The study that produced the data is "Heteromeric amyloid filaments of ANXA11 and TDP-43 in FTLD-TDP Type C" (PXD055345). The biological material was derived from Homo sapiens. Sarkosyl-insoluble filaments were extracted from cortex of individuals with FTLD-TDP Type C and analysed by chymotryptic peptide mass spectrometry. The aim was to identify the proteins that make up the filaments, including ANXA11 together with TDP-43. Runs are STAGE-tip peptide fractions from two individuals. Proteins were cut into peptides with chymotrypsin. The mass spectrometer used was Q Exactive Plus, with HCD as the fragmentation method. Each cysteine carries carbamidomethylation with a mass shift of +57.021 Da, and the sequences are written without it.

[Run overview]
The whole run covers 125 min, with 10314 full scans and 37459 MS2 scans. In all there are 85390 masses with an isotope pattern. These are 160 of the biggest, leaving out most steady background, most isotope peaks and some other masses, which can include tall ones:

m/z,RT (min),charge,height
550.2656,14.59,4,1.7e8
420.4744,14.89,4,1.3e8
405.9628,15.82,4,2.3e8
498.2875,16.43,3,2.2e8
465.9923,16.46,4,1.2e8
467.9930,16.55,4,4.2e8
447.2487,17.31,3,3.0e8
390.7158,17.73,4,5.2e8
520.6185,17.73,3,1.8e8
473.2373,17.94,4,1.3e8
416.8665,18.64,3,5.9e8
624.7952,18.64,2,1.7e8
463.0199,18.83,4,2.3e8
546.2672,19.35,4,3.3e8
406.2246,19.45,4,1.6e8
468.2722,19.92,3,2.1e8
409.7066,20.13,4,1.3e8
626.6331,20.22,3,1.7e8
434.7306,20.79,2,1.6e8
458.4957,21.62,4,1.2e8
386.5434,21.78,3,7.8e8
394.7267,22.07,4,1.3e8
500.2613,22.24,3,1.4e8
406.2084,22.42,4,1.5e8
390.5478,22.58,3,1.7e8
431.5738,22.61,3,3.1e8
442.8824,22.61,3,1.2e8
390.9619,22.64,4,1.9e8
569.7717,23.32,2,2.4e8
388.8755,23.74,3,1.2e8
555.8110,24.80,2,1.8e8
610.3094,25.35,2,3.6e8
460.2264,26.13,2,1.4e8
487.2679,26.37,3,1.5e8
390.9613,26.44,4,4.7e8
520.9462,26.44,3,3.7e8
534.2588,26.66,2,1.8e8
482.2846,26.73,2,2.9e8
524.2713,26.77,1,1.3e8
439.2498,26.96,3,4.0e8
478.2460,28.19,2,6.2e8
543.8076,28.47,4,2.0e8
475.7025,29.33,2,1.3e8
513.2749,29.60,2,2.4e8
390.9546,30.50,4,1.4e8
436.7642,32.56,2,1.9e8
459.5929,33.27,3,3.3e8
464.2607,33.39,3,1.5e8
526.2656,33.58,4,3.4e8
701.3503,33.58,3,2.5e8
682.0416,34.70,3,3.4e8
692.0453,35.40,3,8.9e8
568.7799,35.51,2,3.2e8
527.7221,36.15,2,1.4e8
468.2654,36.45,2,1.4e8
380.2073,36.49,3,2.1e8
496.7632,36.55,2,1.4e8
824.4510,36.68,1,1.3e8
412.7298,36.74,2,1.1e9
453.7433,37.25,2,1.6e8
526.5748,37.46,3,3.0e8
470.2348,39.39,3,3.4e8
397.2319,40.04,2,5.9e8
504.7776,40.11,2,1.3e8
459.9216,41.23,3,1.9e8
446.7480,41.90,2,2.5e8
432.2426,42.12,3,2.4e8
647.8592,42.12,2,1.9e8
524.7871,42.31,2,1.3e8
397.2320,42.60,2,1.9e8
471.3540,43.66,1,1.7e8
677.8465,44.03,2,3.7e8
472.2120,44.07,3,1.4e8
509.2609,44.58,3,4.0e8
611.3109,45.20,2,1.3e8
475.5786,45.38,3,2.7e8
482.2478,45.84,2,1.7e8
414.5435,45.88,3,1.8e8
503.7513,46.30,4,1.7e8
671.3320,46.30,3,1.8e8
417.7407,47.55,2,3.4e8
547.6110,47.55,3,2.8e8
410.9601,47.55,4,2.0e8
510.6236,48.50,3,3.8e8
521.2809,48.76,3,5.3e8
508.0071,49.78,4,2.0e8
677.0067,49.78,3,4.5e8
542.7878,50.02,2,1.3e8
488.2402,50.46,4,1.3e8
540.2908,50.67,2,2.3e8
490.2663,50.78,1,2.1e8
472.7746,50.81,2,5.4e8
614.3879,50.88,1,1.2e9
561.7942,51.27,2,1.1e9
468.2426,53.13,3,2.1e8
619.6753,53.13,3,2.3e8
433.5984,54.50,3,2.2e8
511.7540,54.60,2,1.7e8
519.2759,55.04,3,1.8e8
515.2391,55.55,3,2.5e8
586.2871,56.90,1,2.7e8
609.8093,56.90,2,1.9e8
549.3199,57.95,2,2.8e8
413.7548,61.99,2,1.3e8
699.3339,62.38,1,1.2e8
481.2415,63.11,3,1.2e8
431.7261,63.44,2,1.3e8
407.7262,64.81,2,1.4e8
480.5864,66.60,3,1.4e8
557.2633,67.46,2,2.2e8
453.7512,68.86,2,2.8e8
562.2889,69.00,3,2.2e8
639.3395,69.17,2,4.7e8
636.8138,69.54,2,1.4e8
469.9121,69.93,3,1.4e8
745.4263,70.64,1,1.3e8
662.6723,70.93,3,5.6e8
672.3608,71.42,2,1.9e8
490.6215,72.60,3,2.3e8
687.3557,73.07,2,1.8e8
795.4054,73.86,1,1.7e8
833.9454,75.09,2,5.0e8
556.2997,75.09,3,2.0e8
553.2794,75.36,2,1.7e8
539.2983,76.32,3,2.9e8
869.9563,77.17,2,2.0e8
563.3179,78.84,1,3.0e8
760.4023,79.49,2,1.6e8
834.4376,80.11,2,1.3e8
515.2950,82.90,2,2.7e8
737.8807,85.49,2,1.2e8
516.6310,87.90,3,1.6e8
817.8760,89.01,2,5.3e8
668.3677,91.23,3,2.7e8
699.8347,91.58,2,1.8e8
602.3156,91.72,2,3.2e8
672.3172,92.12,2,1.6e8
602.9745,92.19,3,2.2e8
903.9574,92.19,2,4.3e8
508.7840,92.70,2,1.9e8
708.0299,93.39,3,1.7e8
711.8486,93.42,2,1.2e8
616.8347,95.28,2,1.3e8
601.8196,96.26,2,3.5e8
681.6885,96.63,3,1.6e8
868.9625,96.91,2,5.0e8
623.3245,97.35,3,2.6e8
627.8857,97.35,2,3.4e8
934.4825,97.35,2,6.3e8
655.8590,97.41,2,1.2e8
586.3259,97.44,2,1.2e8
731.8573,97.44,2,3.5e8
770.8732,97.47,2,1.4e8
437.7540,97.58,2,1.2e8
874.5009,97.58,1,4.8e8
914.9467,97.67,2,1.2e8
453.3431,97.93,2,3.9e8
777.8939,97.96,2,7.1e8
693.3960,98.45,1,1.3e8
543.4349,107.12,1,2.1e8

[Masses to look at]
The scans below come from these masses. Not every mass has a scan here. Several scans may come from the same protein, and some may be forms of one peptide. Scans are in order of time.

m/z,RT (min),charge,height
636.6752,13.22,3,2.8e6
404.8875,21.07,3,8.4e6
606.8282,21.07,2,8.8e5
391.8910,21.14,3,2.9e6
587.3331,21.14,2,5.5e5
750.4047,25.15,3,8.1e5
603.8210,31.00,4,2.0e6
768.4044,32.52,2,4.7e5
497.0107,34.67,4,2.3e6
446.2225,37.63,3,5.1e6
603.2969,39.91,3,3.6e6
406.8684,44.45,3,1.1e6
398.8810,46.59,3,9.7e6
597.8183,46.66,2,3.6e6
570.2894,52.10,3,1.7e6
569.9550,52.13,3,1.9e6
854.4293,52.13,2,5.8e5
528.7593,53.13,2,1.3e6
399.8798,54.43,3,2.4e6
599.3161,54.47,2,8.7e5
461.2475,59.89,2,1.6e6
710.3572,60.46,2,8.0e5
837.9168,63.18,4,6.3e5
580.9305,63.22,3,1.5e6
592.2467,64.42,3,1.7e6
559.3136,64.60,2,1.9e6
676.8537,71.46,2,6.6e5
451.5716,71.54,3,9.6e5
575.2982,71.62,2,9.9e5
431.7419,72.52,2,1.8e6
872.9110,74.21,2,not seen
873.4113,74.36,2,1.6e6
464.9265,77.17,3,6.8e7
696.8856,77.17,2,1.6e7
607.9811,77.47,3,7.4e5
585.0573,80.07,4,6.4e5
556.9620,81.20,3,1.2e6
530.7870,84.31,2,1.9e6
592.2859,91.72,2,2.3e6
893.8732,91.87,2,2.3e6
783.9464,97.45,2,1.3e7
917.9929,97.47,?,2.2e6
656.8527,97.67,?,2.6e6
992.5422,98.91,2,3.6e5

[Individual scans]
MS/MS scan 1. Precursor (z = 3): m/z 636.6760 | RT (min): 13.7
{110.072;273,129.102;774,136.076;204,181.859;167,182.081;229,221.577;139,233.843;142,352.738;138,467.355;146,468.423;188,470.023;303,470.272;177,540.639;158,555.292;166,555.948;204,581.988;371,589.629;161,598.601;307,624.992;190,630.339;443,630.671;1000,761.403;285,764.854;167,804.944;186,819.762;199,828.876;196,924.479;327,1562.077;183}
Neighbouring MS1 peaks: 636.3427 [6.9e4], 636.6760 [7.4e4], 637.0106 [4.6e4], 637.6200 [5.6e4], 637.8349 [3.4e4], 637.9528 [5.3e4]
Fragment ions: no ion series assigned
Best match: unassigned

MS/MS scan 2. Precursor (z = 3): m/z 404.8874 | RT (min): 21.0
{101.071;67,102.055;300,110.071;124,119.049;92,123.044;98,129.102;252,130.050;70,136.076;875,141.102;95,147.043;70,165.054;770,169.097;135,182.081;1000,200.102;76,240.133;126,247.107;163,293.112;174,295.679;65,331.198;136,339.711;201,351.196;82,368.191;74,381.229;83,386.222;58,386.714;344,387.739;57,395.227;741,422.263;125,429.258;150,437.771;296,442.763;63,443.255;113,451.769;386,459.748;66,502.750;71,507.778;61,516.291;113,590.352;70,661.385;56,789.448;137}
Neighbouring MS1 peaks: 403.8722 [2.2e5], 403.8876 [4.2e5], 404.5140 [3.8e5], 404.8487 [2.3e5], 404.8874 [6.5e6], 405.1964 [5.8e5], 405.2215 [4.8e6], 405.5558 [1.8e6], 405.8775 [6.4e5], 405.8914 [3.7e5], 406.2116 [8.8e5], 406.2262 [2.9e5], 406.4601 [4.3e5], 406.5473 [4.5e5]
Fragment ions:
immonium Q: 101.071
immonium E: 102.055
immonium H: 110.071
immonium Y: 136.076
internal PA-CO: 141.102
internal PA: 169.097
y1: 182.081
internal AQ: 200.102
internal PAA: 240.133
y2-H2O: 293.112
b5^2+: 295.679
b6^2+: 331.198
internal PAAQ: 368.191
b7-H2O^2+: 386.222
b7-NH3^2+: 386.714
b7^2+: 395.227
b3: 422.263
b8-H2O^2+: 442.763
b8-NH3^2+: 443.255
b8^2+: 451.769
b9-NH3^2+: 507.778
b9^2+: 516.291
b5: 590.352
b6: 661.385
b7: 789.448
Best match: RKHPAAQLEY
P(correct): 0.99
Source protein: Malonate--CoA ligase ACSF3, mitochondrial (ACSF3, Q4G176)

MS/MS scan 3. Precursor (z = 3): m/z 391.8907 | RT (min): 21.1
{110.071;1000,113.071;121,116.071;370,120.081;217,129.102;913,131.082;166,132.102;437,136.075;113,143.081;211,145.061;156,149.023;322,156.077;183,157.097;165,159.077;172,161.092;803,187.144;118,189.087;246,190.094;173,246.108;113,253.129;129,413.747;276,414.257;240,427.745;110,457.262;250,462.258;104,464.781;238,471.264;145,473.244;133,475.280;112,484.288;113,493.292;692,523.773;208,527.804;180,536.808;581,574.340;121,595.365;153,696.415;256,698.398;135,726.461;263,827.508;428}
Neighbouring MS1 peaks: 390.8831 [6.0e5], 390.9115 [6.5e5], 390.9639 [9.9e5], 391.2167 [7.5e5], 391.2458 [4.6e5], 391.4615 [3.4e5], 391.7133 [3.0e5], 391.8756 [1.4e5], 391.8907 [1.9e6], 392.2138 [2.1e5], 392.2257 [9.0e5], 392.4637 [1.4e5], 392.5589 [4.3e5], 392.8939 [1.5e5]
Fragment ions:
y1: 132.102
a2: 161.092
b2: 189.087
b3: 246.108
y8^2+: 414.257
y9^2+: 464.781
y10-H2O^2+: 484.288
y10^2+: 493.292
y11-H2O^2+: 527.804
y11^2+: 536.808
y7: 726.461
y8: 827.508
Best match: TSGTTGRPKGVL
P(correct): 0.99
Source protein: Malonate--CoA ligase ACSF3, mitochondrial (ACSF3, Q4G176)

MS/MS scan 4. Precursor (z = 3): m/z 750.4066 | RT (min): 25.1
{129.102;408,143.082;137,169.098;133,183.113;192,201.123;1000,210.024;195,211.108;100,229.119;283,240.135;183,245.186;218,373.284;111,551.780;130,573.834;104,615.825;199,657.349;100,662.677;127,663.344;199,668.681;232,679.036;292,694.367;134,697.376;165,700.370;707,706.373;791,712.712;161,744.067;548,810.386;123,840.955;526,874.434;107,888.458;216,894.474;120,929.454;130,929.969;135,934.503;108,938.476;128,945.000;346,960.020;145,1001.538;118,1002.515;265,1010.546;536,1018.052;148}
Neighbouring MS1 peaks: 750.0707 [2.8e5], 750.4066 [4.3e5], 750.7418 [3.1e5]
Fragment ions:
a2: 201.123
b2-H2O: 211.108
b2: 229.119
y2: 245.186
y3: 373.284
b10^2+: 551.780
y9^2+: 573.834
b11^2+: 615.825
precursor-H2O^3+: 744.067
b14^2+: 810.386
b15^2+: 874.434
b16-H2O^2+: 929.454
b16-NH3^2+: 929.969
b16^2+: 938.476
y16^2+: 960.020
y8-NH3: 1001.538
b17^2+: 1002.515
y17^2+: 1010.546
Best match: EVTGSQRSKEKEMEKQKLL via the M+1 peak
P(correct): 0.90
Source protein: Isoform 2 of Ryanodine receptor 2 (RYR2, Q92736-2)

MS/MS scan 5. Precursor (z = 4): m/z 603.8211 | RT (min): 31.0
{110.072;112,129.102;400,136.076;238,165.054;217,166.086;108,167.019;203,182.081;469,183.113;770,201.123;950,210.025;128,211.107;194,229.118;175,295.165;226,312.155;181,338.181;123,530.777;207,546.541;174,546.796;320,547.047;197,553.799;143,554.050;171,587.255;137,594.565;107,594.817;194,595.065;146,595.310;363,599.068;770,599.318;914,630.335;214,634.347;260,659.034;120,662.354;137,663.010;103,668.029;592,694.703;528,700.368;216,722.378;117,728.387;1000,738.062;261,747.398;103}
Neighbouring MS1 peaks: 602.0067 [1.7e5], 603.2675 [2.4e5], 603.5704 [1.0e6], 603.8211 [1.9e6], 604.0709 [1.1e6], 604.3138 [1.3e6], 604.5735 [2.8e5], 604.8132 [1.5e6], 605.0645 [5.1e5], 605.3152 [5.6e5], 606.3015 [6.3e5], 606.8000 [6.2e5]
Fragment ions:
immonium Y: 136.076
y1: 182.081
a2: 201.123
b2-H2O: 211.107
b2: 229.118
y2: 295.165
b3-H2O: 312.155
y18^4+: 546.541
y18^4+ isotope: 546.796
y18^4+ 2nd isotope: 547.047
precursor-H2O^4+: 599.068
precursor-NH3^4+: 599.318
y17^3+: 694.703
y18^3+: 728.387
Best match: EVTGSQRSKEKEMEKQKLLY via the M+1 peak
P(correct): 0.60
Source protein: Isoform 2 of Ryanodine receptor 2 (RYR2, Q92736-2), if the peptide is right

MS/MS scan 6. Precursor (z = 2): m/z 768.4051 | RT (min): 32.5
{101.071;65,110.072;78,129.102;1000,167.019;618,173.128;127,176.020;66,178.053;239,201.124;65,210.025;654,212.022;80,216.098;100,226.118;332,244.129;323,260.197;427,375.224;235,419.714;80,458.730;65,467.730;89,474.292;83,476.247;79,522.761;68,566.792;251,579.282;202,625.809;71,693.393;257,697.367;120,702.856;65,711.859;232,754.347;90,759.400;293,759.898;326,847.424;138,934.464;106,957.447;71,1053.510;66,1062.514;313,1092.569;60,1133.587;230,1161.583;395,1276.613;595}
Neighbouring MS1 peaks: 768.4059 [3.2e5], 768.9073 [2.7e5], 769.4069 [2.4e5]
Fragment ions:
immonium Q: 101.071
y2: 260.197
y3: 375.224
b9-H2O^2+: 458.730
b9^2+: 467.730
y4: 474.292
b10-H2O^2+: 522.761
b13^2+: 702.856
precursor-H2O^2+: 759.400
precursor-NH3^2+: 759.898
b8: 847.424
b9: 934.464
b10: 1062.514
a11: 1133.587
b11: 1161.583
b12: 1276.613
Best match: SSIRTSTNSQVDKL
P(correct): 0.99
Source protein: Serine incorporator 3 (SERINC3, Q13530)

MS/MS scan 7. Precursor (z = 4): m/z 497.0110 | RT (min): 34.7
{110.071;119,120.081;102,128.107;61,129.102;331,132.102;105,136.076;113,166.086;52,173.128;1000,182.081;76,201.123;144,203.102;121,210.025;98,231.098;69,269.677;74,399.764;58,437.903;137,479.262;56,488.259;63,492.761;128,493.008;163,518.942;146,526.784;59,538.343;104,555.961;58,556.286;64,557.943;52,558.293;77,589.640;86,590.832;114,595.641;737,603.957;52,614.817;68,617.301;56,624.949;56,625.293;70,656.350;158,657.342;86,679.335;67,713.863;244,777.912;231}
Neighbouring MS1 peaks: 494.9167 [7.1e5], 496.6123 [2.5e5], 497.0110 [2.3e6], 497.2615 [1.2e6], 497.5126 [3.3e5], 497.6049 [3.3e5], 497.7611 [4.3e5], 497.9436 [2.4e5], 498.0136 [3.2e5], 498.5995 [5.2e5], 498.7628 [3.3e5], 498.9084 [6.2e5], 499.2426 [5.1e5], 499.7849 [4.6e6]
Fragment ions:
immonium H: 110.071
y1: 132.102
a2: 173.128
b2: 201.123
internal TE-CO: 203.102
internal TE: 231.098
y4^2+: 269.677
y10^3+: 437.903
y12^3+: 518.942
y8^2+: 526.784
y4: 538.343
y9^2+: 590.832
y14^3+: 595.641
y10^2+: 656.350
y11^2+: 713.863
y12^2+: 777.912
Best match: SITEKDMKNREDLRHL
P(correct): 0.99
Source protein: Exosome complex exonuclease RRP44 (DIS3, Q9Y2L1)

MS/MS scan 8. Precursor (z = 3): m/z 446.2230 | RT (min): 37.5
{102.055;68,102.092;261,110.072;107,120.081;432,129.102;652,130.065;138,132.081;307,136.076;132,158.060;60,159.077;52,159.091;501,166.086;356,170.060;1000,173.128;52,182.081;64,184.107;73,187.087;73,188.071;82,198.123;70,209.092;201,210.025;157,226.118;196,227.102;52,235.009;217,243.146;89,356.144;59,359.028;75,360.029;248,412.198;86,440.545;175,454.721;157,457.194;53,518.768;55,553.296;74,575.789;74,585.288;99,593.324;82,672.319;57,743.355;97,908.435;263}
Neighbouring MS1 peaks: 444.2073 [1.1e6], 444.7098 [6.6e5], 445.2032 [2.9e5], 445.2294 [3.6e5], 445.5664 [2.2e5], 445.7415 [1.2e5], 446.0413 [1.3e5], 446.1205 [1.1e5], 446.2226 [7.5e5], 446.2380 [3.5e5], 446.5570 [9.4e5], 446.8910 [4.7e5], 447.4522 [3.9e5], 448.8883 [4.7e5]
Fragment ions:
immonium E: 102.055
immonium F: 120.081
immonium W: 159.091
y1: 166.086
internal PEE: 356.144
b3-NH3: 412.198
precursor-NH3^3+: 440.545
y8^2+: 454.721
internal PEET: 457.194
y9^2+: 518.768
y5: 553.296
y10^2+: 575.789
internal PEETK: 585.288
internal PEETKS: 672.319
y8: 908.435
Best match: WNKPEETKSAF
P(correct): 0.99
Source protein: Malonate--CoA ligase ACSF3, mitochondrial (ACSF3, Q4G176)

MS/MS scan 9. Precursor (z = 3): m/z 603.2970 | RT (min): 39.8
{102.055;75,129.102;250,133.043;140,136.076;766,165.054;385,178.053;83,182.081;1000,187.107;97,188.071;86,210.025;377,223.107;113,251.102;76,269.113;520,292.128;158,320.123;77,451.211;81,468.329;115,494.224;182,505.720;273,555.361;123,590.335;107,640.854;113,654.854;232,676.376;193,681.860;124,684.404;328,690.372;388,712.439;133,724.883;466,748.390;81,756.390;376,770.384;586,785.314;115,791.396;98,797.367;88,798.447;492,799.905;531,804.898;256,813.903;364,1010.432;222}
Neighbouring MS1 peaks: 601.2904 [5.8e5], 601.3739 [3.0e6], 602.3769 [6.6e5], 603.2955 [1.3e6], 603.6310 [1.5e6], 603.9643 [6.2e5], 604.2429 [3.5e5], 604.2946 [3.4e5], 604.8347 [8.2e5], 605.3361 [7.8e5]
Fragment ions:
immonium E: 102.055
immonium C(cam): 133.043
immonium Y: 136.076
y1: 182.081
internal VS: 187.107
y2-H2O: 251.102
y2: 269.113
b4: 468.329
y8^2+: 505.720
b5: 555.361
b10^2+: 590.335
b11^2+: 654.854
b12-NH3^2+: 681.860
b6: 684.404
b12^2+: 690.372
b13^2+: 770.384
b7: 798.447
b14-H2O^2+: 804.898
b14^2+: 813.903
y8: 1010.432
Best match: VRIVSENPQREACSY
P(correct): 0.99
Source protein: Malonate--CoA ligase ACSF3, mitochondrial (ACSF3, Q4G176)

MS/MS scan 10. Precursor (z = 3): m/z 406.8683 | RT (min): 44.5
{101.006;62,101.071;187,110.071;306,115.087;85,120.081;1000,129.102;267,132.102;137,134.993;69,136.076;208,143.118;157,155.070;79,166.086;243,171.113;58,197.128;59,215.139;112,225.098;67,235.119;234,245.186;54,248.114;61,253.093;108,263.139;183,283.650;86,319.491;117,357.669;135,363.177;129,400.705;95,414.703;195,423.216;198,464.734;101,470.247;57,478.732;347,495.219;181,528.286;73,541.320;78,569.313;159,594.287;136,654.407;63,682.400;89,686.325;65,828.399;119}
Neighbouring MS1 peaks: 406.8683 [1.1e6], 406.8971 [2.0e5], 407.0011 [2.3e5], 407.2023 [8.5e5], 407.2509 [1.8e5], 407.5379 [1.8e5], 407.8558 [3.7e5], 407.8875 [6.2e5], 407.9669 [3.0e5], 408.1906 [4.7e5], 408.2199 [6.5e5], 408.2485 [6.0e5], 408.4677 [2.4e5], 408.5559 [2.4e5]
Fragment ions:
immonium Q: 101.071
immonium H: 110.071
immonium F: 120.081
y1: 166.086
internal VP: 197.128
a2: 215.139
internal HD-CO: 225.098
internal PH: 235.119
b4^2+: 248.114
internal HD: 253.093
y2: 263.139
internal PHQ: 363.177
b7^2+: 414.703
b8^2+: 478.732
b4: 495.219
b5: 594.287
b7: 828.399
Best match: LEHDVPHQPF
P(correct): 0.99
Source protein: Exosome complex exonuclease RRP44 (DIS3, Q9Y2L1)

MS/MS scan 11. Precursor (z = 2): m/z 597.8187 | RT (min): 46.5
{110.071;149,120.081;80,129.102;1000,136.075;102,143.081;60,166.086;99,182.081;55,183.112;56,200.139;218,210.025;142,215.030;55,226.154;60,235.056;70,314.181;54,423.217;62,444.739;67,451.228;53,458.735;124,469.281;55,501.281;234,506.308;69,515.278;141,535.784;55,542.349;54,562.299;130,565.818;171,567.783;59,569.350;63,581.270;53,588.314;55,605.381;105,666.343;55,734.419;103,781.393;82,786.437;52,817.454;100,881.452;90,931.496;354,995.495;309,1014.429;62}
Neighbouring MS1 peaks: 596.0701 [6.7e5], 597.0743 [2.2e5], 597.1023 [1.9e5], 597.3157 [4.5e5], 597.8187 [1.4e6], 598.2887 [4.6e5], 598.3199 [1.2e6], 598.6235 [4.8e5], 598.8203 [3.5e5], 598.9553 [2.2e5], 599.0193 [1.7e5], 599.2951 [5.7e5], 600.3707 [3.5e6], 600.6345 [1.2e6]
Fragment ions:
immonium F: 120.081
y1: 166.086
b2-NH3: 183.112
b2: 200.139
b3: 314.181
b7^2+: 423.217
b8^2+: 458.735
y4: 506.308
b9^2+: 515.278
y9^2+: 562.299
precursor-CH4SO^2+: 565.818
y5: 605.381
y6: 734.419
y7-CH4SO: 817.454
y7: 881.452
y8-CH4SO: 931.496
y8: 995.495
Best match: AKNM(+15.99)EVRAIF
P(correct): 0.99
Source protein: 2',3'-cyclic-nucleotide 3'-phosphodiesterase (CNP, P09543)

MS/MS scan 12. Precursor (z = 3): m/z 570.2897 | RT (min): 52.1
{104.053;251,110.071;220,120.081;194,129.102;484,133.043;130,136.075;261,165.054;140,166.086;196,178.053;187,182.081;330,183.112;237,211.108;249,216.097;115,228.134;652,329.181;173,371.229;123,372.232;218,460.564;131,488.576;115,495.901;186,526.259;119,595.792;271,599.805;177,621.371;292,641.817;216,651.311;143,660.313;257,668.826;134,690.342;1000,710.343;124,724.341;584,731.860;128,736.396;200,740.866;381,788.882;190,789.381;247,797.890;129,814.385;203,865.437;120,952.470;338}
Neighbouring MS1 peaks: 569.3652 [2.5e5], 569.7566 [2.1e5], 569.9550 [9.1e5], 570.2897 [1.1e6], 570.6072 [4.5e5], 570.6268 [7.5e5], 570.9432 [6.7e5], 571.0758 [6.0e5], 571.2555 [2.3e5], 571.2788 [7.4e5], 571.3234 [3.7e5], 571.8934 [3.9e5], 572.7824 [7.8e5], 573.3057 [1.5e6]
Fragment ions:
immonium Y: 136.075
y1: 182.081
b2-NH3: 211.108
internal NT: 216.097
b2: 228.134
b3: 329.181
y12^3+: 460.564
y5: 621.371
y11^2+: 641.817
y12^2+: 690.342
y13-H2O^2+: 731.860
y6: 736.396
y13^2+: 740.866
y14-H2O^2+: 788.882
y14-NH3^2+: 789.381
y14^2+: 797.890
y7: 865.437
y8: 952.470
Best match: LNTPSDKSEDGRLIY via the M+1 peak
P(correct): 0.99
Source protein: Transmembrane protein 70, mitochondrial (TMEM70, Q9BUB7)

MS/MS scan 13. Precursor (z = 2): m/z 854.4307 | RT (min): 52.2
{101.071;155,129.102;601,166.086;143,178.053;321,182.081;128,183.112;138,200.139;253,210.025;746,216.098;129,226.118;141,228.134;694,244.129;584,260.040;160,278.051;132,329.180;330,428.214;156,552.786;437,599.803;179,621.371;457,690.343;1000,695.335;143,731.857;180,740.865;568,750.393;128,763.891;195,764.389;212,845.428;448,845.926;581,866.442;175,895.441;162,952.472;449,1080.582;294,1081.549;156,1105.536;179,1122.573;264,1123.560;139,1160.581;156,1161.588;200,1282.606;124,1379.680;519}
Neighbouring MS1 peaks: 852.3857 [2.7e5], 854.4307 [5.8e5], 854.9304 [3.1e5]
Fragment ions:
y1: 182.081
a2: 200.139
internal NT: 216.098
b2: 228.134
internal DK: 244.129
b3: 329.180
internal PSDK: 428.214
y5: 621.371
y12^2+: 690.343
y13-H2O^2+: 731.857
y13^2+: 740.865
b14^2+: 763.891
b14^2+ isotope: 764.389
precursor-H2O^2+: 845.428
precursor-H2O^2+ isotope: 845.926
y8: 952.472
y12: 1379.680
Best match: LNTPSDKSEDGRLIY
P(correct): 0.99
Source protein: Transmembrane protein 70, mitochondrial (TMEM70, Q9BUB7)

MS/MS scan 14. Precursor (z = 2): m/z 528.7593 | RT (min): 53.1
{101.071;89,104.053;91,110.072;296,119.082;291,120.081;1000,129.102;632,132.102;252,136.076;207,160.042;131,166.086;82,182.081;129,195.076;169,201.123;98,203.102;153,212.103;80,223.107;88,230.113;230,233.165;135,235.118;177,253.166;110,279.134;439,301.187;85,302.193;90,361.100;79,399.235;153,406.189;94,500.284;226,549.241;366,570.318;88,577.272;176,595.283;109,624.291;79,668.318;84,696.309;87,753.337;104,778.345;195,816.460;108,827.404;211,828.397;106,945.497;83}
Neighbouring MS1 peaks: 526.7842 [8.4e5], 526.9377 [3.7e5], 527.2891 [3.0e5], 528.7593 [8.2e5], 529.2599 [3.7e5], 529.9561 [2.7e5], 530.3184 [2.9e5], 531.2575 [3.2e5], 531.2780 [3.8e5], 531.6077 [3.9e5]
Fragment ions:
immonium Q: 101.071
immonium H: 110.072
immonium F: 120.081
y1: 132.102
b2-H2O: 212.103
b2: 230.113
internal PHAQD: 549.241
internal PHAQDF: 696.309
b7: 778.345
y7: 827.404
Best match: TQPHAQDFL
P(correct): 0.90
Source protein: Malonate--CoA ligase ACSF3, mitochondrial (ACSF3, Q4G176)

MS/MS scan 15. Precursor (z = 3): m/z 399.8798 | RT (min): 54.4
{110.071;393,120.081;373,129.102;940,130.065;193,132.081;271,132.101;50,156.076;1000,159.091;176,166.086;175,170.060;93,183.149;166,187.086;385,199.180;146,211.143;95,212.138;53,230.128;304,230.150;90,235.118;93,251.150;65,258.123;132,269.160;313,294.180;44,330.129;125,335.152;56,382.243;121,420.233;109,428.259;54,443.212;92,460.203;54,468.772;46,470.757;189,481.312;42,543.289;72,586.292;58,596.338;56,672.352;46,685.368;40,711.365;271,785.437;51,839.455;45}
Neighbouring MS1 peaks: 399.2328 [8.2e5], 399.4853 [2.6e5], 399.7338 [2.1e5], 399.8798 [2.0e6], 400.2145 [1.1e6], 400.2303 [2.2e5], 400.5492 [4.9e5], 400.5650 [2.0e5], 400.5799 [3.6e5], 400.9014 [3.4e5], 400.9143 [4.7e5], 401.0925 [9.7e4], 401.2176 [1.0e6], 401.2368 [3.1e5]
Fragment ions:
immonium H: 110.071
y1: 156.076
immonium W: 159.091
internal TK-H2O: 212.138
a2: 230.128
internal TK: 230.150
y2-H2O: 251.150
b2: 258.123
y2: 269.160
internal DDV: 330.129
y3: 382.243
y7^2+: 420.233
internal DDVI: 443.212
internal TKDD: 460.203
y8^2+: 470.757
y4: 481.312
y5: 596.338
y6: 711.365
y7: 839.455
Best match: AWTKDDVILH
P(correct): 0.99
Source protein: Malonate--CoA ligase ACSF3, mitochondrial (ACSF3, Q4G176)

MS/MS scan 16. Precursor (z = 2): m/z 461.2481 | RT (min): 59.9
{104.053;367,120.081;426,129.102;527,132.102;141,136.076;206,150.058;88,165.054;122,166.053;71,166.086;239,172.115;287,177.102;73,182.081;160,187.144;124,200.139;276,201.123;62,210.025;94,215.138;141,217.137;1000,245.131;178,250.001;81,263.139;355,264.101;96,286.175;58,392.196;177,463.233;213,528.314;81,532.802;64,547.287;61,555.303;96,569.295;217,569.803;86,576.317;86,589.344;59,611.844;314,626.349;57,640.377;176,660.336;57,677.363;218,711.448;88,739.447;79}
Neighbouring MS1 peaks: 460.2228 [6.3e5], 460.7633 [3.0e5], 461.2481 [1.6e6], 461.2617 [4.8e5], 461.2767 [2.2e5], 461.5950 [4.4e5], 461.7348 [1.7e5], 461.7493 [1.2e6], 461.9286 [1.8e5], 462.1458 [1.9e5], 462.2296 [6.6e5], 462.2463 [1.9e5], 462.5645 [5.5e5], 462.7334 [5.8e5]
Fragment ions:
immonium M: 104.053
y1: 150.058
a2: 217.137
b2: 245.131
y2: 264.101
internal TLA: 286.175
y3: 392.196
y4: 463.233
y5: 576.317
b6-H2O: 640.377
y6-NH3: 660.336
y6: 677.363
Best match: MLTLAKNM
P(correct): 0.99
Source protein: 2',3'-cyclic-nucleotide 3'-phosphodiesterase (CNP, P09543)

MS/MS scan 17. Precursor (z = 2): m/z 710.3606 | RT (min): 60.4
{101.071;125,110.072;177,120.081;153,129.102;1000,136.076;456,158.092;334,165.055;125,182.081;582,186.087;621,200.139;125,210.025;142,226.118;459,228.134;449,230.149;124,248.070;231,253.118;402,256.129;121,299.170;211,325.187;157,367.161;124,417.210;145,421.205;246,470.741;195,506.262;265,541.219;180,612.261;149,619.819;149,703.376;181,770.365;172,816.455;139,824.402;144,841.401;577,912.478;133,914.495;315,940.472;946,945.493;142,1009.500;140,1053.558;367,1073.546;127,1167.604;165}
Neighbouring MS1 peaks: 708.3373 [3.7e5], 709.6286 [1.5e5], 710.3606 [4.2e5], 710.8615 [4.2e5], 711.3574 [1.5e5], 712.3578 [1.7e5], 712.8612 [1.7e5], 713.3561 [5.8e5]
Fragment ions:
immonium Q: 101.071
immonium Y: 136.076
internal NA-CO: 158.092
y1: 182.081
internal NA: 186.087
internal IN-CO: 200.139
internal IN: 228.134
b2: 230.149
y2: 253.118
internal QAV: 299.170
y3: 367.161
b8^2+: 421.205
b9^2+: 470.741
internal PEDAQA: 612.261
b12^2+: 619.819
b7: 770.365
b8: 841.401
a9: 912.478
b9: 940.472
b10: 1053.558
b11: 1167.604
Best match: KTPEDAQAVINAY
P(correct): 0.99
Source protein: La-related protein 7 (LARP7, Q4G0J3)

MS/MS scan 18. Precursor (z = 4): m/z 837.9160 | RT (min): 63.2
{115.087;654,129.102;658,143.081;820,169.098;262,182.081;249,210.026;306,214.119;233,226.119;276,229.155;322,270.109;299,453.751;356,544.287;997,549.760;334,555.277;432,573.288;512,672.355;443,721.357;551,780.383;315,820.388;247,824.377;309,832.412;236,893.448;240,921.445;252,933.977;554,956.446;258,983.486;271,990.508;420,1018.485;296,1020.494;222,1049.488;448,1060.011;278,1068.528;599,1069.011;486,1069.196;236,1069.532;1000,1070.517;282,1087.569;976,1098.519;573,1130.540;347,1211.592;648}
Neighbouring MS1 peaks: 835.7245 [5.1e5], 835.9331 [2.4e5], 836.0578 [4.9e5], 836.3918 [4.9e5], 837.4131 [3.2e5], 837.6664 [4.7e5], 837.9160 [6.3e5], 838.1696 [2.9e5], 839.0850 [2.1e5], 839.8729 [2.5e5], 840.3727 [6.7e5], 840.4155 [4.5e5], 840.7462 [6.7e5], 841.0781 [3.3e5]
Fragment ions:
a2: 115.087
b2: 143.081
internal PA: 169.098
y1: 182.081
b3: 214.119
internal PQ: 226.119
internal PGD: 270.109
y9^2+: 544.287
b11^2+: 549.760
internal PAKEE: 555.277
y12^2+: 721.357
b16-H2O^2+: 780.383
y7: 893.448
y16^2+: 933.977
b10: 983.486
y8: 990.508
y19-NH3^2+: 1060.011
y19^2+: 1068.528
a11: 1070.517
y9: 1087.569
b11: 1098.519
b22^2+: 1130.540
b12: 1211.592
Best match: AAAGEGLERQDLPGDPAKEEPQPPPQHHVLY via the M+2 peak
P(correct): 0.90
Source protein: Mitochondrial protein C2orf69 (C2orf69, Q8N8R5)

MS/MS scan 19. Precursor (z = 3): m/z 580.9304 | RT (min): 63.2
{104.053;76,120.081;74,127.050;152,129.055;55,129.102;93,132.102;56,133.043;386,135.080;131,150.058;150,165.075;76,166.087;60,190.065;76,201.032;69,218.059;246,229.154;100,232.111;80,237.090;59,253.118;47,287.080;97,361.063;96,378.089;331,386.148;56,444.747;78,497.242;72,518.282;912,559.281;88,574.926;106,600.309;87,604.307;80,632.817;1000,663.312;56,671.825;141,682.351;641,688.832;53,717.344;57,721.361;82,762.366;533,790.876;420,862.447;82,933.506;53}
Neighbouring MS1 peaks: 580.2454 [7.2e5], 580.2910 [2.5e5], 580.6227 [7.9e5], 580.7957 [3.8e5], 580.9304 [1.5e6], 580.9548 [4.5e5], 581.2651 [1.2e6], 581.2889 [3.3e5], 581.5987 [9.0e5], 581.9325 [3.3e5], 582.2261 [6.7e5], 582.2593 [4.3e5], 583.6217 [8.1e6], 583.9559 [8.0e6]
Fragment ions:
immonium F: 120.081
a1: 133.043
y1: 166.087
a2: 190.065
b2: 218.059
y2: 253.118
b3: 378.089
y8^2+: 518.282
precursor-H2O^3+: 574.926
y10^2+: 604.307
y11^2+: 632.817
y12^2+: 682.351
y13^2+: 762.366
y14^2+: 790.876
Best match: CGCVGGDLREERVSF
P(correct): 0.99
Source protein: Malonate--CoA ligase ACSF3, mitochondrial (ACSF3, Q4G176)

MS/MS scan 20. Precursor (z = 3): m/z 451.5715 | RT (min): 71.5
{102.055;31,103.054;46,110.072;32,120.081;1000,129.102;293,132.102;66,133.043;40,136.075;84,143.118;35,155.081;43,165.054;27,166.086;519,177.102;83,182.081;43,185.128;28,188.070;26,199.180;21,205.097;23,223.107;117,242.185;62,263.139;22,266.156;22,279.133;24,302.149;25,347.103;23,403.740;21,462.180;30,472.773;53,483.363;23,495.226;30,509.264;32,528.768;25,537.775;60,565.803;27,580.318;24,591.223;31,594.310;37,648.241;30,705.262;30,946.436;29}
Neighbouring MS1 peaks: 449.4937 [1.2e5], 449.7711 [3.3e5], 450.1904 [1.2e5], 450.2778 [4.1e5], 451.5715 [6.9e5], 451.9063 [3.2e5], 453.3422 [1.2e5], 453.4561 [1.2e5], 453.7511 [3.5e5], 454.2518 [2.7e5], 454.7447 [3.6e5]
Fragment ions:
immonium E: 102.055
immonium F: 120.081
immonium C(cam): 133.043
internal PG: 155.081
y1: 166.086
y2-H2O: 205.097
y2: 223.107
b2: 242.185
internal PGF: 302.149
internal CEG: 347.103
internal PGFC: 462.180
b8^2+: 472.773
b4: 483.363
b10^2+: 565.803
internal PGFCE: 591.223
b11^2+: 594.310
internal PGFCEG: 648.241
Best match: LKKIPGFCEGGF
P(correct): 0.90
Source protein: Serine incorporator 3 (SERINC3, Q13530)

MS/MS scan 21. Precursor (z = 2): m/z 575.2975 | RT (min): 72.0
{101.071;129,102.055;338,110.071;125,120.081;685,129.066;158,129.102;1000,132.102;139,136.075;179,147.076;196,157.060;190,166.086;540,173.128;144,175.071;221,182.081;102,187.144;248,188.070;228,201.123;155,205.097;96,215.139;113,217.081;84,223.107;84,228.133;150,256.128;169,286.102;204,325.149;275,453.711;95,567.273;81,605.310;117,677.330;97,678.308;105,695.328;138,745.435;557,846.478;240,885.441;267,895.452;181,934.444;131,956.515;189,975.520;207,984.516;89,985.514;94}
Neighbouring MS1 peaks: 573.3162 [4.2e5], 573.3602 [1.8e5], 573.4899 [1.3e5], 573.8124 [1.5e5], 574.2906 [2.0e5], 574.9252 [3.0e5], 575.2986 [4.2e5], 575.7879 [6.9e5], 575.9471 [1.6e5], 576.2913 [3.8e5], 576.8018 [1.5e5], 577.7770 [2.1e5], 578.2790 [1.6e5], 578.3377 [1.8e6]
Fragment ions:
immonium E: 102.055
immonium F: 120.081
a2: 147.076
b2-H2O: 157.060
y1: 166.086
b2: 175.071
b3-H2O: 286.102
y6: 745.435
y7: 846.478
b8: 885.441
a9: 956.515
y8: 975.520
b9: 984.516
b9 isotope: 985.514
Best match: SSETPRINVF
P(correct): 0.99
Source protein: Malonate--CoA ligase ACSF3, mitochondrial (ACSF3, Q4G176)

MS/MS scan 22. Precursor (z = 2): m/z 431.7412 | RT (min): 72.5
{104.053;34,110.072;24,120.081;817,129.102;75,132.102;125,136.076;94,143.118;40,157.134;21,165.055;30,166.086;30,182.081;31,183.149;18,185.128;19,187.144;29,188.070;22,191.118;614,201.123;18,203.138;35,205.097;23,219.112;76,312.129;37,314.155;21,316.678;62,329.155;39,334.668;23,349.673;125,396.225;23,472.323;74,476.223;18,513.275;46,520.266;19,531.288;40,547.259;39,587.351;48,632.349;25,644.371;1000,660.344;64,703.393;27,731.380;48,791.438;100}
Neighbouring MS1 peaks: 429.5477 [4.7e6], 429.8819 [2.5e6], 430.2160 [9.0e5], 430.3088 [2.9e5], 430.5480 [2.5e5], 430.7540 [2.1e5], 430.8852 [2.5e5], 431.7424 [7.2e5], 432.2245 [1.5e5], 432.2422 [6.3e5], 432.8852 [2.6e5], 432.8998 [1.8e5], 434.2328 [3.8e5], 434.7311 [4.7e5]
Fragment ions:
immonium F: 120.081
y1: 132.102
y2-H2O: 185.128
a2: 191.118
y2: 203.138
internal FG: 205.097
b2: 219.112
internal GDR: 329.155
y7^2+: 396.225
y4: 472.323
internal FGDR: 476.223
b5: 547.259
y5: 587.351
a6: 632.349
y6: 644.371
b6: 660.344
b7: 731.380
y7: 791.438
Best match: AFGDRIAL
P(correct): 0.99
Source protein: Malonate--CoA ligase ACSF3, mitochondrial (ACSF3, Q4G176)

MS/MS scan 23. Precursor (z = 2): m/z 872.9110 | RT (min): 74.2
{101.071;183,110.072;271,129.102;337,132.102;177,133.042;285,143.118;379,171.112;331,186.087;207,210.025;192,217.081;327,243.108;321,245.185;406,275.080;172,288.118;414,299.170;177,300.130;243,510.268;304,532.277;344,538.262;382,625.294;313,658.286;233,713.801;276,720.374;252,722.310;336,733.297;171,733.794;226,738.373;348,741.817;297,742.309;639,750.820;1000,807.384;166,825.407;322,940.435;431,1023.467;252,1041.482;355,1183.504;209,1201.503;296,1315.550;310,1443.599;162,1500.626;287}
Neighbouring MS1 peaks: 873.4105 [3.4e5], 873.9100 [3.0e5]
Fragment ions:
immonium Q: 101.071
immonium H: 110.072
y1: 132.102
immonium C(cam): 133.042
internal GL-CO: 143.118
internal GL: 171.112
internal QG: 186.087
b2: 217.081
internal NQ: 243.108
y2: 245.185
internal CN: 275.080
b3: 288.118
internal QGL: 299.170
internal NQG: 300.130
a5: 510.268
b5: 538.262
b6: 625.294
b12^2+: 658.286
b13-NH3^2+: 713.801
b7-H2O: 720.374
b13^2+: 722.310
b7: 738.373
b14-H2O^2+: 741.817
b14-NH3^2+: 742.309
b14^2+: 750.820
b8: 825.407
b9: 940.435
b10-H2O: 1023.467
b10: 1041.482
b11-H2O: 1183.504
b11: 1201.503
b12: 1315.550
b13: 1443.599
b14: 1500.626
Best match: SEAIHSLSDTCNQGLL
P(correct): 0.99
Source protein: Proton-coupled zinc antiporter SLC30A9, mitochondrial (SLC30A9, Q6PML9)

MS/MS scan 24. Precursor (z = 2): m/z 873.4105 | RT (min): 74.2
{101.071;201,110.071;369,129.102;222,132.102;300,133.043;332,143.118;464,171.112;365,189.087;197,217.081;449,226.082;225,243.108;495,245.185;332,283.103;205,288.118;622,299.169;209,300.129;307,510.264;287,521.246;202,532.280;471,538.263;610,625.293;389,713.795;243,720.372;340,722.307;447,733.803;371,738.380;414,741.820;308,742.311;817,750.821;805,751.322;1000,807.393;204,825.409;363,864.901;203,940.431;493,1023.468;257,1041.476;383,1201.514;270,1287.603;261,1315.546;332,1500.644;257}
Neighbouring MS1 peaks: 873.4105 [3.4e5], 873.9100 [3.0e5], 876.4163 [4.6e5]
Fragment ions:
immonium Q: 101.071
immonium H: 110.071
y1: 132.102
immonium C(cam): 133.043
internal GL-CO: 143.118
internal GL: 171.112
a2: 189.087
b2: 217.081
internal NQ: 243.108
y2: 245.185
b3: 288.118
internal QGL: 299.169
internal NQG: 300.129
a5: 510.264
b10^2+: 521.246
b5: 538.263
b6: 625.293
b13-NH3^2+: 713.795
b7-H2O: 720.372
b13^2+: 722.307
b7: 738.380
b14-H2O^2+: 741.820
b14-NH3^2+: 742.311
b14^2+: 750.821
b14^2+ isotope: 751.322
b8-H2O: 807.393
b8: 825.409
b9: 940.431
b10-H2O: 1023.468
b10: 1041.476
b11: 1201.514
b12: 1315.546
b14: 1500.644
Best match: SEAIHSLSDTCNQGLL via the M+1 peak
P(correct): 0.99
Source protein: Proton-coupled zinc antiporter SLC30A9, mitochondrial (SLC30A9, Q6PML9)

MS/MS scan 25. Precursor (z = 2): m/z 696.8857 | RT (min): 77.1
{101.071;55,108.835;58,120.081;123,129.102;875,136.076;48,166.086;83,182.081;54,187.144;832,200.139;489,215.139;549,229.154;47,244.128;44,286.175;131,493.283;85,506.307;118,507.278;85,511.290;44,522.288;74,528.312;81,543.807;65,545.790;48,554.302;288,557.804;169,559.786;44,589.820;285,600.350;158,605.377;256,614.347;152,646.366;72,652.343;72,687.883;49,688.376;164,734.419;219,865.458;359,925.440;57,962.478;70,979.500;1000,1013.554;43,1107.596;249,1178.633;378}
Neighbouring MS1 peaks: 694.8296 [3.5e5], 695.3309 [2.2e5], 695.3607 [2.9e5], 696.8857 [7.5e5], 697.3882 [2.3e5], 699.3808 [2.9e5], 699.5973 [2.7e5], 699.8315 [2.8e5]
Relative to scan 11, this peptide measures about 198.13 Da heavier. Shared peaks include that scan's y1, y4, y5 and y6. Shifted by that mass, divided by the ion's charge: scan 11's b7^2+ to 522.288 (b9^2+ here), b8^2+ to 557.804 (b10^2+ here), b9^2+ to 614.347 (b11^2+ here).
Fragment ions:
immonium F: 120.081
y1: 166.086
a2: 187.144
internal AK: 200.139
b2: 215.139
b3: 286.175
y4: 506.307
b5-NH3: 511.290
b9^2+: 522.288
b5: 528.312
y9-NH3^2+: 545.790
y9^2+: 554.302
b10^2+: 557.804
y10^2+: 589.820
y5: 605.377
b11^2+: 614.347
y11^2+: 646.366
precursor-H2O^2+: 687.883
precursor-NH3^2+: 688.376
y6: 734.419
y7: 865.458
y8-NH3: 962.478
y8: 979.500
y9: 1107.596
y10: 1178.633
Best match: TLAKNMEVRAIF
P(correct): 0.99
Source protein: 2',3'-cyclic-nucleotide 3'-phosphodiesterase (CNP, P09543)

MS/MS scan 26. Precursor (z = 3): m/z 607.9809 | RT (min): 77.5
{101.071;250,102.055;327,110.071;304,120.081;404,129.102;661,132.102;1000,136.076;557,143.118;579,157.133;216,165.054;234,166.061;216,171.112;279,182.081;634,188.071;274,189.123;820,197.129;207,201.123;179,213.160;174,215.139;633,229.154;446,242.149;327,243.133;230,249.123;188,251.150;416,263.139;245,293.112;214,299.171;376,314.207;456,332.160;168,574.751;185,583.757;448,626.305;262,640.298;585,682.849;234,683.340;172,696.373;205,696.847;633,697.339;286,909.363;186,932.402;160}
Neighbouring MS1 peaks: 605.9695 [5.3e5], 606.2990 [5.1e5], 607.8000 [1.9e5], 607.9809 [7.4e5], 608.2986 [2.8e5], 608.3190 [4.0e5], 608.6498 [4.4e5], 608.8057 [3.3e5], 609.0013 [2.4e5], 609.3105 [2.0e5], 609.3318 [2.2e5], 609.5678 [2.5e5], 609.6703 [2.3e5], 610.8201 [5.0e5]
Fragment ions:
immonium Q: 101.071
immonium E: 102.055
immonium H: 110.071
y1: 132.102
y2-H2O: 171.112
y2: 189.123
b2: 251.150
y3-H2O: 299.171
b10-H2O^2+: 574.751
b10^2+: 583.757
b11^2+: 640.298
b12^2+: 696.847
b8: 909.363
Best match: IHGDNEENKEIILQGL
P(correct): 0.90
Source protein: Exosome complex exonuclease RRP44 (DIS3, Q9Y2L1)

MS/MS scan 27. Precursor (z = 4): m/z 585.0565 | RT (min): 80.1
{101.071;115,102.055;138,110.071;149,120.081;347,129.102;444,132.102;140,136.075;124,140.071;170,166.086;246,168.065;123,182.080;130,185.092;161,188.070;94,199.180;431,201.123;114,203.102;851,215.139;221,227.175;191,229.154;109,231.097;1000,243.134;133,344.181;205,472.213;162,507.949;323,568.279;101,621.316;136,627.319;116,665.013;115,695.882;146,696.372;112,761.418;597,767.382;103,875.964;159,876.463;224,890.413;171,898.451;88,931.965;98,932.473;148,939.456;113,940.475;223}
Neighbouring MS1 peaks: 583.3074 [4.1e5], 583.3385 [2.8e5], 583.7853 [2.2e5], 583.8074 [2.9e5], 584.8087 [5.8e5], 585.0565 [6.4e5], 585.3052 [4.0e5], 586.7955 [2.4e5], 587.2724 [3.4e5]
Fragment ions:
immonium E: 102.055
immonium H: 110.071
y1: 132.102
internal PS: 185.092
internal LL-CO: 199.180
a2: 203.102
internal EL-CO: 215.139
internal LL: 227.175
b2: 231.097
internal EL: 243.134
b3: 344.181
y14^3+: 507.949
y17^3+: 627.319
y18^3+: 665.013
y16^2+: 875.964
y16^2+ isotope: 876.463
y8: 898.451
y17-NH3^2+: 931.965
y17-NH3^2+ isotope: 932.473
y17^2+: 940.475
Best match: TELLENDPSVRAIHDVKATDL via the M+1 peak
P(correct): 0.90
Source protein: Proton-coupled zinc antiporter SLC30A9, mitochondrial (SLC30A9, Q6PML9)

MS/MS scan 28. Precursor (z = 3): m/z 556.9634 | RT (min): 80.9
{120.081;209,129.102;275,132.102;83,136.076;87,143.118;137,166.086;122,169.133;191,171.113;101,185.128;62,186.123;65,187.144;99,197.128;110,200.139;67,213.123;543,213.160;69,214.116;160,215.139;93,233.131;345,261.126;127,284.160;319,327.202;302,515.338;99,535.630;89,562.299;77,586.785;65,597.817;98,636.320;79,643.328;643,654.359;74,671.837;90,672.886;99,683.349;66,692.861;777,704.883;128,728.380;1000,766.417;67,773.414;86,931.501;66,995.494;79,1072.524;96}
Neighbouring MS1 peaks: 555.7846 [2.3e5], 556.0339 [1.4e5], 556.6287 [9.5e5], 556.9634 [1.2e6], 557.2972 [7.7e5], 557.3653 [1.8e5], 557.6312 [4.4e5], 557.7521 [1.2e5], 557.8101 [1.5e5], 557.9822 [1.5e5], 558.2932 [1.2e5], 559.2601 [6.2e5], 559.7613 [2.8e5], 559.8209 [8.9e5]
Relative to scan 11, the neutral mass is about 474.25 Da heavier. Shared peaks include that scan's y1, y8 and y9^2+.
Fragment ions:
immonium F: 120.081
y1: 166.086
b2-CH4SO: 197.128
a2: 233.131
b2: 261.126
precursor-CH4SO^3+: 535.630
y9^2+: 562.299
y10^2+: 597.817
y11^2+: 654.359
y12-CH4SO^2+: 672.886
y12^2+: 704.883
y8-CH4SO: 931.501
y8: 995.494
Best match: M(+15.99)LTLAKNM(+15.99)EVRAIF
P(correct): 0.90
Source protein: 2',3'-cyclic-nucleotide 3'-phosphodiesterase (CNP, P09543)

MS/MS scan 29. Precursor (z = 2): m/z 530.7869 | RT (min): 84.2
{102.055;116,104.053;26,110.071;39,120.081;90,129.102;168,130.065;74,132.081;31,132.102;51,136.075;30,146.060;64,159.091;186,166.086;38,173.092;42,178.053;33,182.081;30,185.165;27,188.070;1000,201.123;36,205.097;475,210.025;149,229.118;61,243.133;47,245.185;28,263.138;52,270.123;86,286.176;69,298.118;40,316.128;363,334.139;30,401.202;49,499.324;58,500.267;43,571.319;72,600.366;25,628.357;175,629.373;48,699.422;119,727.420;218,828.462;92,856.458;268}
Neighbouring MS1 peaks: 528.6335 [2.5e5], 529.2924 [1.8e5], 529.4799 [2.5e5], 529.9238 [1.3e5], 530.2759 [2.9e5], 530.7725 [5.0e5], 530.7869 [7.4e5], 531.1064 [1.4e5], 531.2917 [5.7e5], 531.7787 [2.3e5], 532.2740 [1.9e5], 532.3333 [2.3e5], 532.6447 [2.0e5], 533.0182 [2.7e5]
Fragment ions:
immonium E: 102.055
immonium W: 159.091
y1: 205.097
y2-H2O: 316.128
y2: 334.139
internal SALE: 401.202
b5: 499.324
b6: 628.357
Best match: KVSALEVEW
P(correct): 0.99
Source protein: Malonate--CoA ligase ACSF3, mitochondrial (ACSF3, Q4G176)

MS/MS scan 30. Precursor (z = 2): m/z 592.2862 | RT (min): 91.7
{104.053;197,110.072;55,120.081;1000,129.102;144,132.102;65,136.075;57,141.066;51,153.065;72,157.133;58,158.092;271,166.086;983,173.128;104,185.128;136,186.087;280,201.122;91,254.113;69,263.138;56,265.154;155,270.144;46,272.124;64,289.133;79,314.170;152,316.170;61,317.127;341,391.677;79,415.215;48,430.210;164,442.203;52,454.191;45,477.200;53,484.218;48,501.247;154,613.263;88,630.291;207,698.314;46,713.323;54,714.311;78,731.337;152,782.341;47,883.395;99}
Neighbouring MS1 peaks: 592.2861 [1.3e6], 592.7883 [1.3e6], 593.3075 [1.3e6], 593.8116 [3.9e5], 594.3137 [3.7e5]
Fragment ions:
immonium M: 104.053
immonium F: 120.081
internal LA-CO: 157.133
a2: 158.092
y1: 166.086
internal TV-CO: 173.128
internal LA: 185.128
b2: 186.087
internal TV: 201.122
y2: 265.154
a3: 289.133
internal LAE: 314.170
internal AML: 316.170
b3: 317.127
internal LAET: 415.215
b4: 430.210
b5-NH3: 484.218
b5: 501.247
b6-NH3: 613.263
b6: 630.291
b7-H2O: 713.323
b7-NH3: 714.311
b7: 731.337
Best match: NAMLAETSTVF
P(correct): 0.99
Source protein: Transmembrane protein 70, mitochondrial (TMEM70, Q9BUB7)

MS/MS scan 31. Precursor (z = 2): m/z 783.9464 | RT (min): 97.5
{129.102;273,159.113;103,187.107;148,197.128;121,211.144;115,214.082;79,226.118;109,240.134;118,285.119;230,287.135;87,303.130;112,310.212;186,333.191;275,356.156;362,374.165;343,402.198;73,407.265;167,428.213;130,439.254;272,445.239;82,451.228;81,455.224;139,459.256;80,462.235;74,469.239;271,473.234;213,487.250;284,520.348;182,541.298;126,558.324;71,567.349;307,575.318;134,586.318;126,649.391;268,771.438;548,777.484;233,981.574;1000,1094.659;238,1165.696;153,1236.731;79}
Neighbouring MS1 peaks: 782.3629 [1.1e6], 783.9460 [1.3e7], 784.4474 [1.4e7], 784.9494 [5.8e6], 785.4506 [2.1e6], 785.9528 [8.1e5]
Fragment ions:
a2: 159.113
b2: 187.107
internal PV: 197.128
internal LP: 211.144
b3-H2O: 226.118
internal GSAA: 287.135
internal SGSA: 303.130
internal LPV: 310.212
y2: 333.191
b5: 402.198
internal PLPV: 407.265
internal PVLE: 439.254
a6: 445.239
b6-H2O: 455.224
y3: 462.235
b6: 473.234
internal PLPVL: 520.348
a7: 558.324
internal PVLEK: 567.349
y4: 575.318
b7: 586.318
internal PLPVLE: 649.391
y6: 771.438
y8: 981.574
y9: 1094.659
y10: 1165.696
y11: 1236.731
Best match: VSGSAALPLPVLEKW
P(correct): 0.99
Source protein: Malonate--CoA ligase ACSF3, mitochondrial (ACSF3, Q4G176)

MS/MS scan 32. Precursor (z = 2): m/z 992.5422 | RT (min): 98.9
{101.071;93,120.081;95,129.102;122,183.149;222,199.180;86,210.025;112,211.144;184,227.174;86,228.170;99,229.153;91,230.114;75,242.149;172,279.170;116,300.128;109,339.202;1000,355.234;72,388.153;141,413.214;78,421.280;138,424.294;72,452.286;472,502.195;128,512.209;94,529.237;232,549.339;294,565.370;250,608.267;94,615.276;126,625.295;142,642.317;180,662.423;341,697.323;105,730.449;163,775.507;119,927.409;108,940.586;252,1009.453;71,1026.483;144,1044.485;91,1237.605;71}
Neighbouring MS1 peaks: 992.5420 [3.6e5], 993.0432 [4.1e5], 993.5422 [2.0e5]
Fragment ions:
immonium Q: 101.071
immonium F: 120.081
b2: 230.114
y2: 279.170
internal NNA: 300.128
internal PIQ: 339.202
internal IQI: 355.234
internal NNAI: 413.214
internal PLPI: 421.280
internal LPIQ: 452.286
b5-NH3: 512.209
b5: 529.237
internal PLPIQ: 549.339
internal PIQII: 565.370
b6-NH3: 625.295
b6: 642.317
internal PLPIQI: 662.423
y6: 730.449
b9-H2O: 927.409
y8: 940.586
b10-H2O: 1026.483
b10: 1044.485
b12-NH3: 1237.605
Best match: TQNNAISESVPLPIQIIF
P(correct): 0.90
Source protein: Transmembrane protein 70, mitochondrial (TMEM70, Q9BUB7)

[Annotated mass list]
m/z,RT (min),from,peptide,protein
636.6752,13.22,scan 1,unassigned,-
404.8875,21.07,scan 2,RKHPAAQLEY,ACSF3
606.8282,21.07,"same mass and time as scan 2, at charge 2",RKHPAAQLEY,ACSF3
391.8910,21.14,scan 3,TSGTTGRPKGVL,ACSF3
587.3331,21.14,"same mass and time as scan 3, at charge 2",TSGTTGRPKGVL,ACSF3
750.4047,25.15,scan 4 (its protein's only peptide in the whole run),EVTGSQRSKEKEMEKQKLL via the M+1 peak,RYR2 (rests on one peptide)
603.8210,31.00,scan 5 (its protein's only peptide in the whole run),EVTGSQRSKEKEMEKQKLLY via the M+1 peak (uncertain),"RYR2, if the peptide is right (rests on one peptide)"
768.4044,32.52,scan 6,SSIRTSTNSQVDKL,SERINC3
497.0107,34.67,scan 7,SITEKDMKNREDLRHL,DIS3
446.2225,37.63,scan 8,WNKPEETKSAF,ACSF3
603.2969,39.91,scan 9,VRIVSENPQREACSY,ACSF3
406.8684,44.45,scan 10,LEHDVPHQPF,DIS3
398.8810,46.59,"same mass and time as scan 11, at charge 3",AKNM(+15.99)EVRAIF,CNP
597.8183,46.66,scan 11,AKNM(+15.99)EVRAIF,CNP
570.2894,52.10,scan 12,LNTPSDKSEDGRLIY via the M+1 peak,TMEM70
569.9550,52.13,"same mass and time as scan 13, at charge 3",LNTPSDKSEDGRLIY,TMEM70
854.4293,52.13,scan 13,LNTPSDKSEDGRLIY,TMEM70
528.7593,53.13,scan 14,TQPHAQDFL,ACSF3
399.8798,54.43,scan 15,AWTKDDVILH,ACSF3
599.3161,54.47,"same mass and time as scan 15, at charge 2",AWTKDDVILH,ACSF3
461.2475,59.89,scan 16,MLTLAKNM,CNP
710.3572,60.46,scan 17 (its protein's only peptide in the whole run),KTPEDAQAVINAY,LARP7 (rests on one peptide)
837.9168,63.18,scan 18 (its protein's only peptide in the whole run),AAAGEGLERQDLPGDPAKEEPQPPPQHHVLY via the M+2 peak,C2orf69 (rests on one peptide)
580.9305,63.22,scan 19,CGCVGGDLREERVSF,ACSF3
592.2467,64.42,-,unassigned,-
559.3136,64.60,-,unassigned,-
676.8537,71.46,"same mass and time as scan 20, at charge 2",LKKIPGFCEGGF,SERINC3
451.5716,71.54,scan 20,LKKIPGFCEGGF,SERINC3
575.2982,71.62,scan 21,SSETPRINVF,ACSF3
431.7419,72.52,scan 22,AFGDRIAL,ACSF3
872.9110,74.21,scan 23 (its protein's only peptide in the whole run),SEAIHSLSDTCNQGLL,SLC30A9 (rests on one peptide)
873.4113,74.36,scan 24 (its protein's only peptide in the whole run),SEAIHSLSDTCNQGLL via the M+1 peak,SLC30A9 (rests on one peptide)
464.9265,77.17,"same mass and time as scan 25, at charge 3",TLAKNMEVRAIF,CNP
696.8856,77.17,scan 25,TLAKNMEVRAIF,CNP
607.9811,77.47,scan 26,IHGDNEENKEIILQGL,DIS3
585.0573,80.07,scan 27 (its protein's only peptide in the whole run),TELLENDPSVRAIHDVKATDL via the M+1 peak,SLC30A9 (rests on one peptide)
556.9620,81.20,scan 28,M(+15.99)LTLAKNM(+15.99)EVRAIF,CNP
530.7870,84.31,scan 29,KVSALEVEW,ACSF3
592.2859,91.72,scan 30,NAMLAETSTVF,TMEM70
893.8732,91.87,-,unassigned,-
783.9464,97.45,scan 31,VSGSAALPLPVLEKW,ACSF3
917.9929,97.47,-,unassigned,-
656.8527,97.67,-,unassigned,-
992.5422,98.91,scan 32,TQNNAISESVPLPIQIIF,TMEM70

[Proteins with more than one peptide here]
- Scans 2, 3, 8, 9, 14, 15, 19, 21, 22, 29 and 31: 11 peptides of Malonate--CoA ligase ACSF3, mitochondrial (ACSF3, Q4G176). These scans cover residues 52-59, 86-100, 127-136, 202-213, 231-240, 281-290, 309-317, 329-343, 387-401, 437-447 and 483-491 of its 576 residues.
- Scans 6 and 20: 2 peptides of Serine incorporator 3 (SERINC3, Q13530). These scans cover residues 65-76 and 351-364 of its 473 residues.
- Scans 7, 10 and 26: 3 peptides of Exosome complex exonuclease RRP44 (DIS3, Q9Y2L1). These scans cover residues 265-280, 435-444 and 458-473 of its 958 residues.
- Scans 11, 16, 25 and 28: 4 peptides of 2',3'-cyclic-nucleotide 3'-phosphodiesterase (CNP, P09543). These scans cover residues 381-394 of its 421 residues.
- Scans 12, 13, 30 and 32: 3 peptides of Transmembrane protein 70, mitochondrial (TMEM70, Q9BUB7). These scans cover residues 82-96, 127-144 and 185-195 of its 260 residues.
- Scans 23, 24 and 27: 2 peptides of Proton-coupled zinc antiporter SLC30A9, mitochondrial (SLC30A9, Q6PML9). These scans cover residues 268-283 and 463-483 of its 568 residues.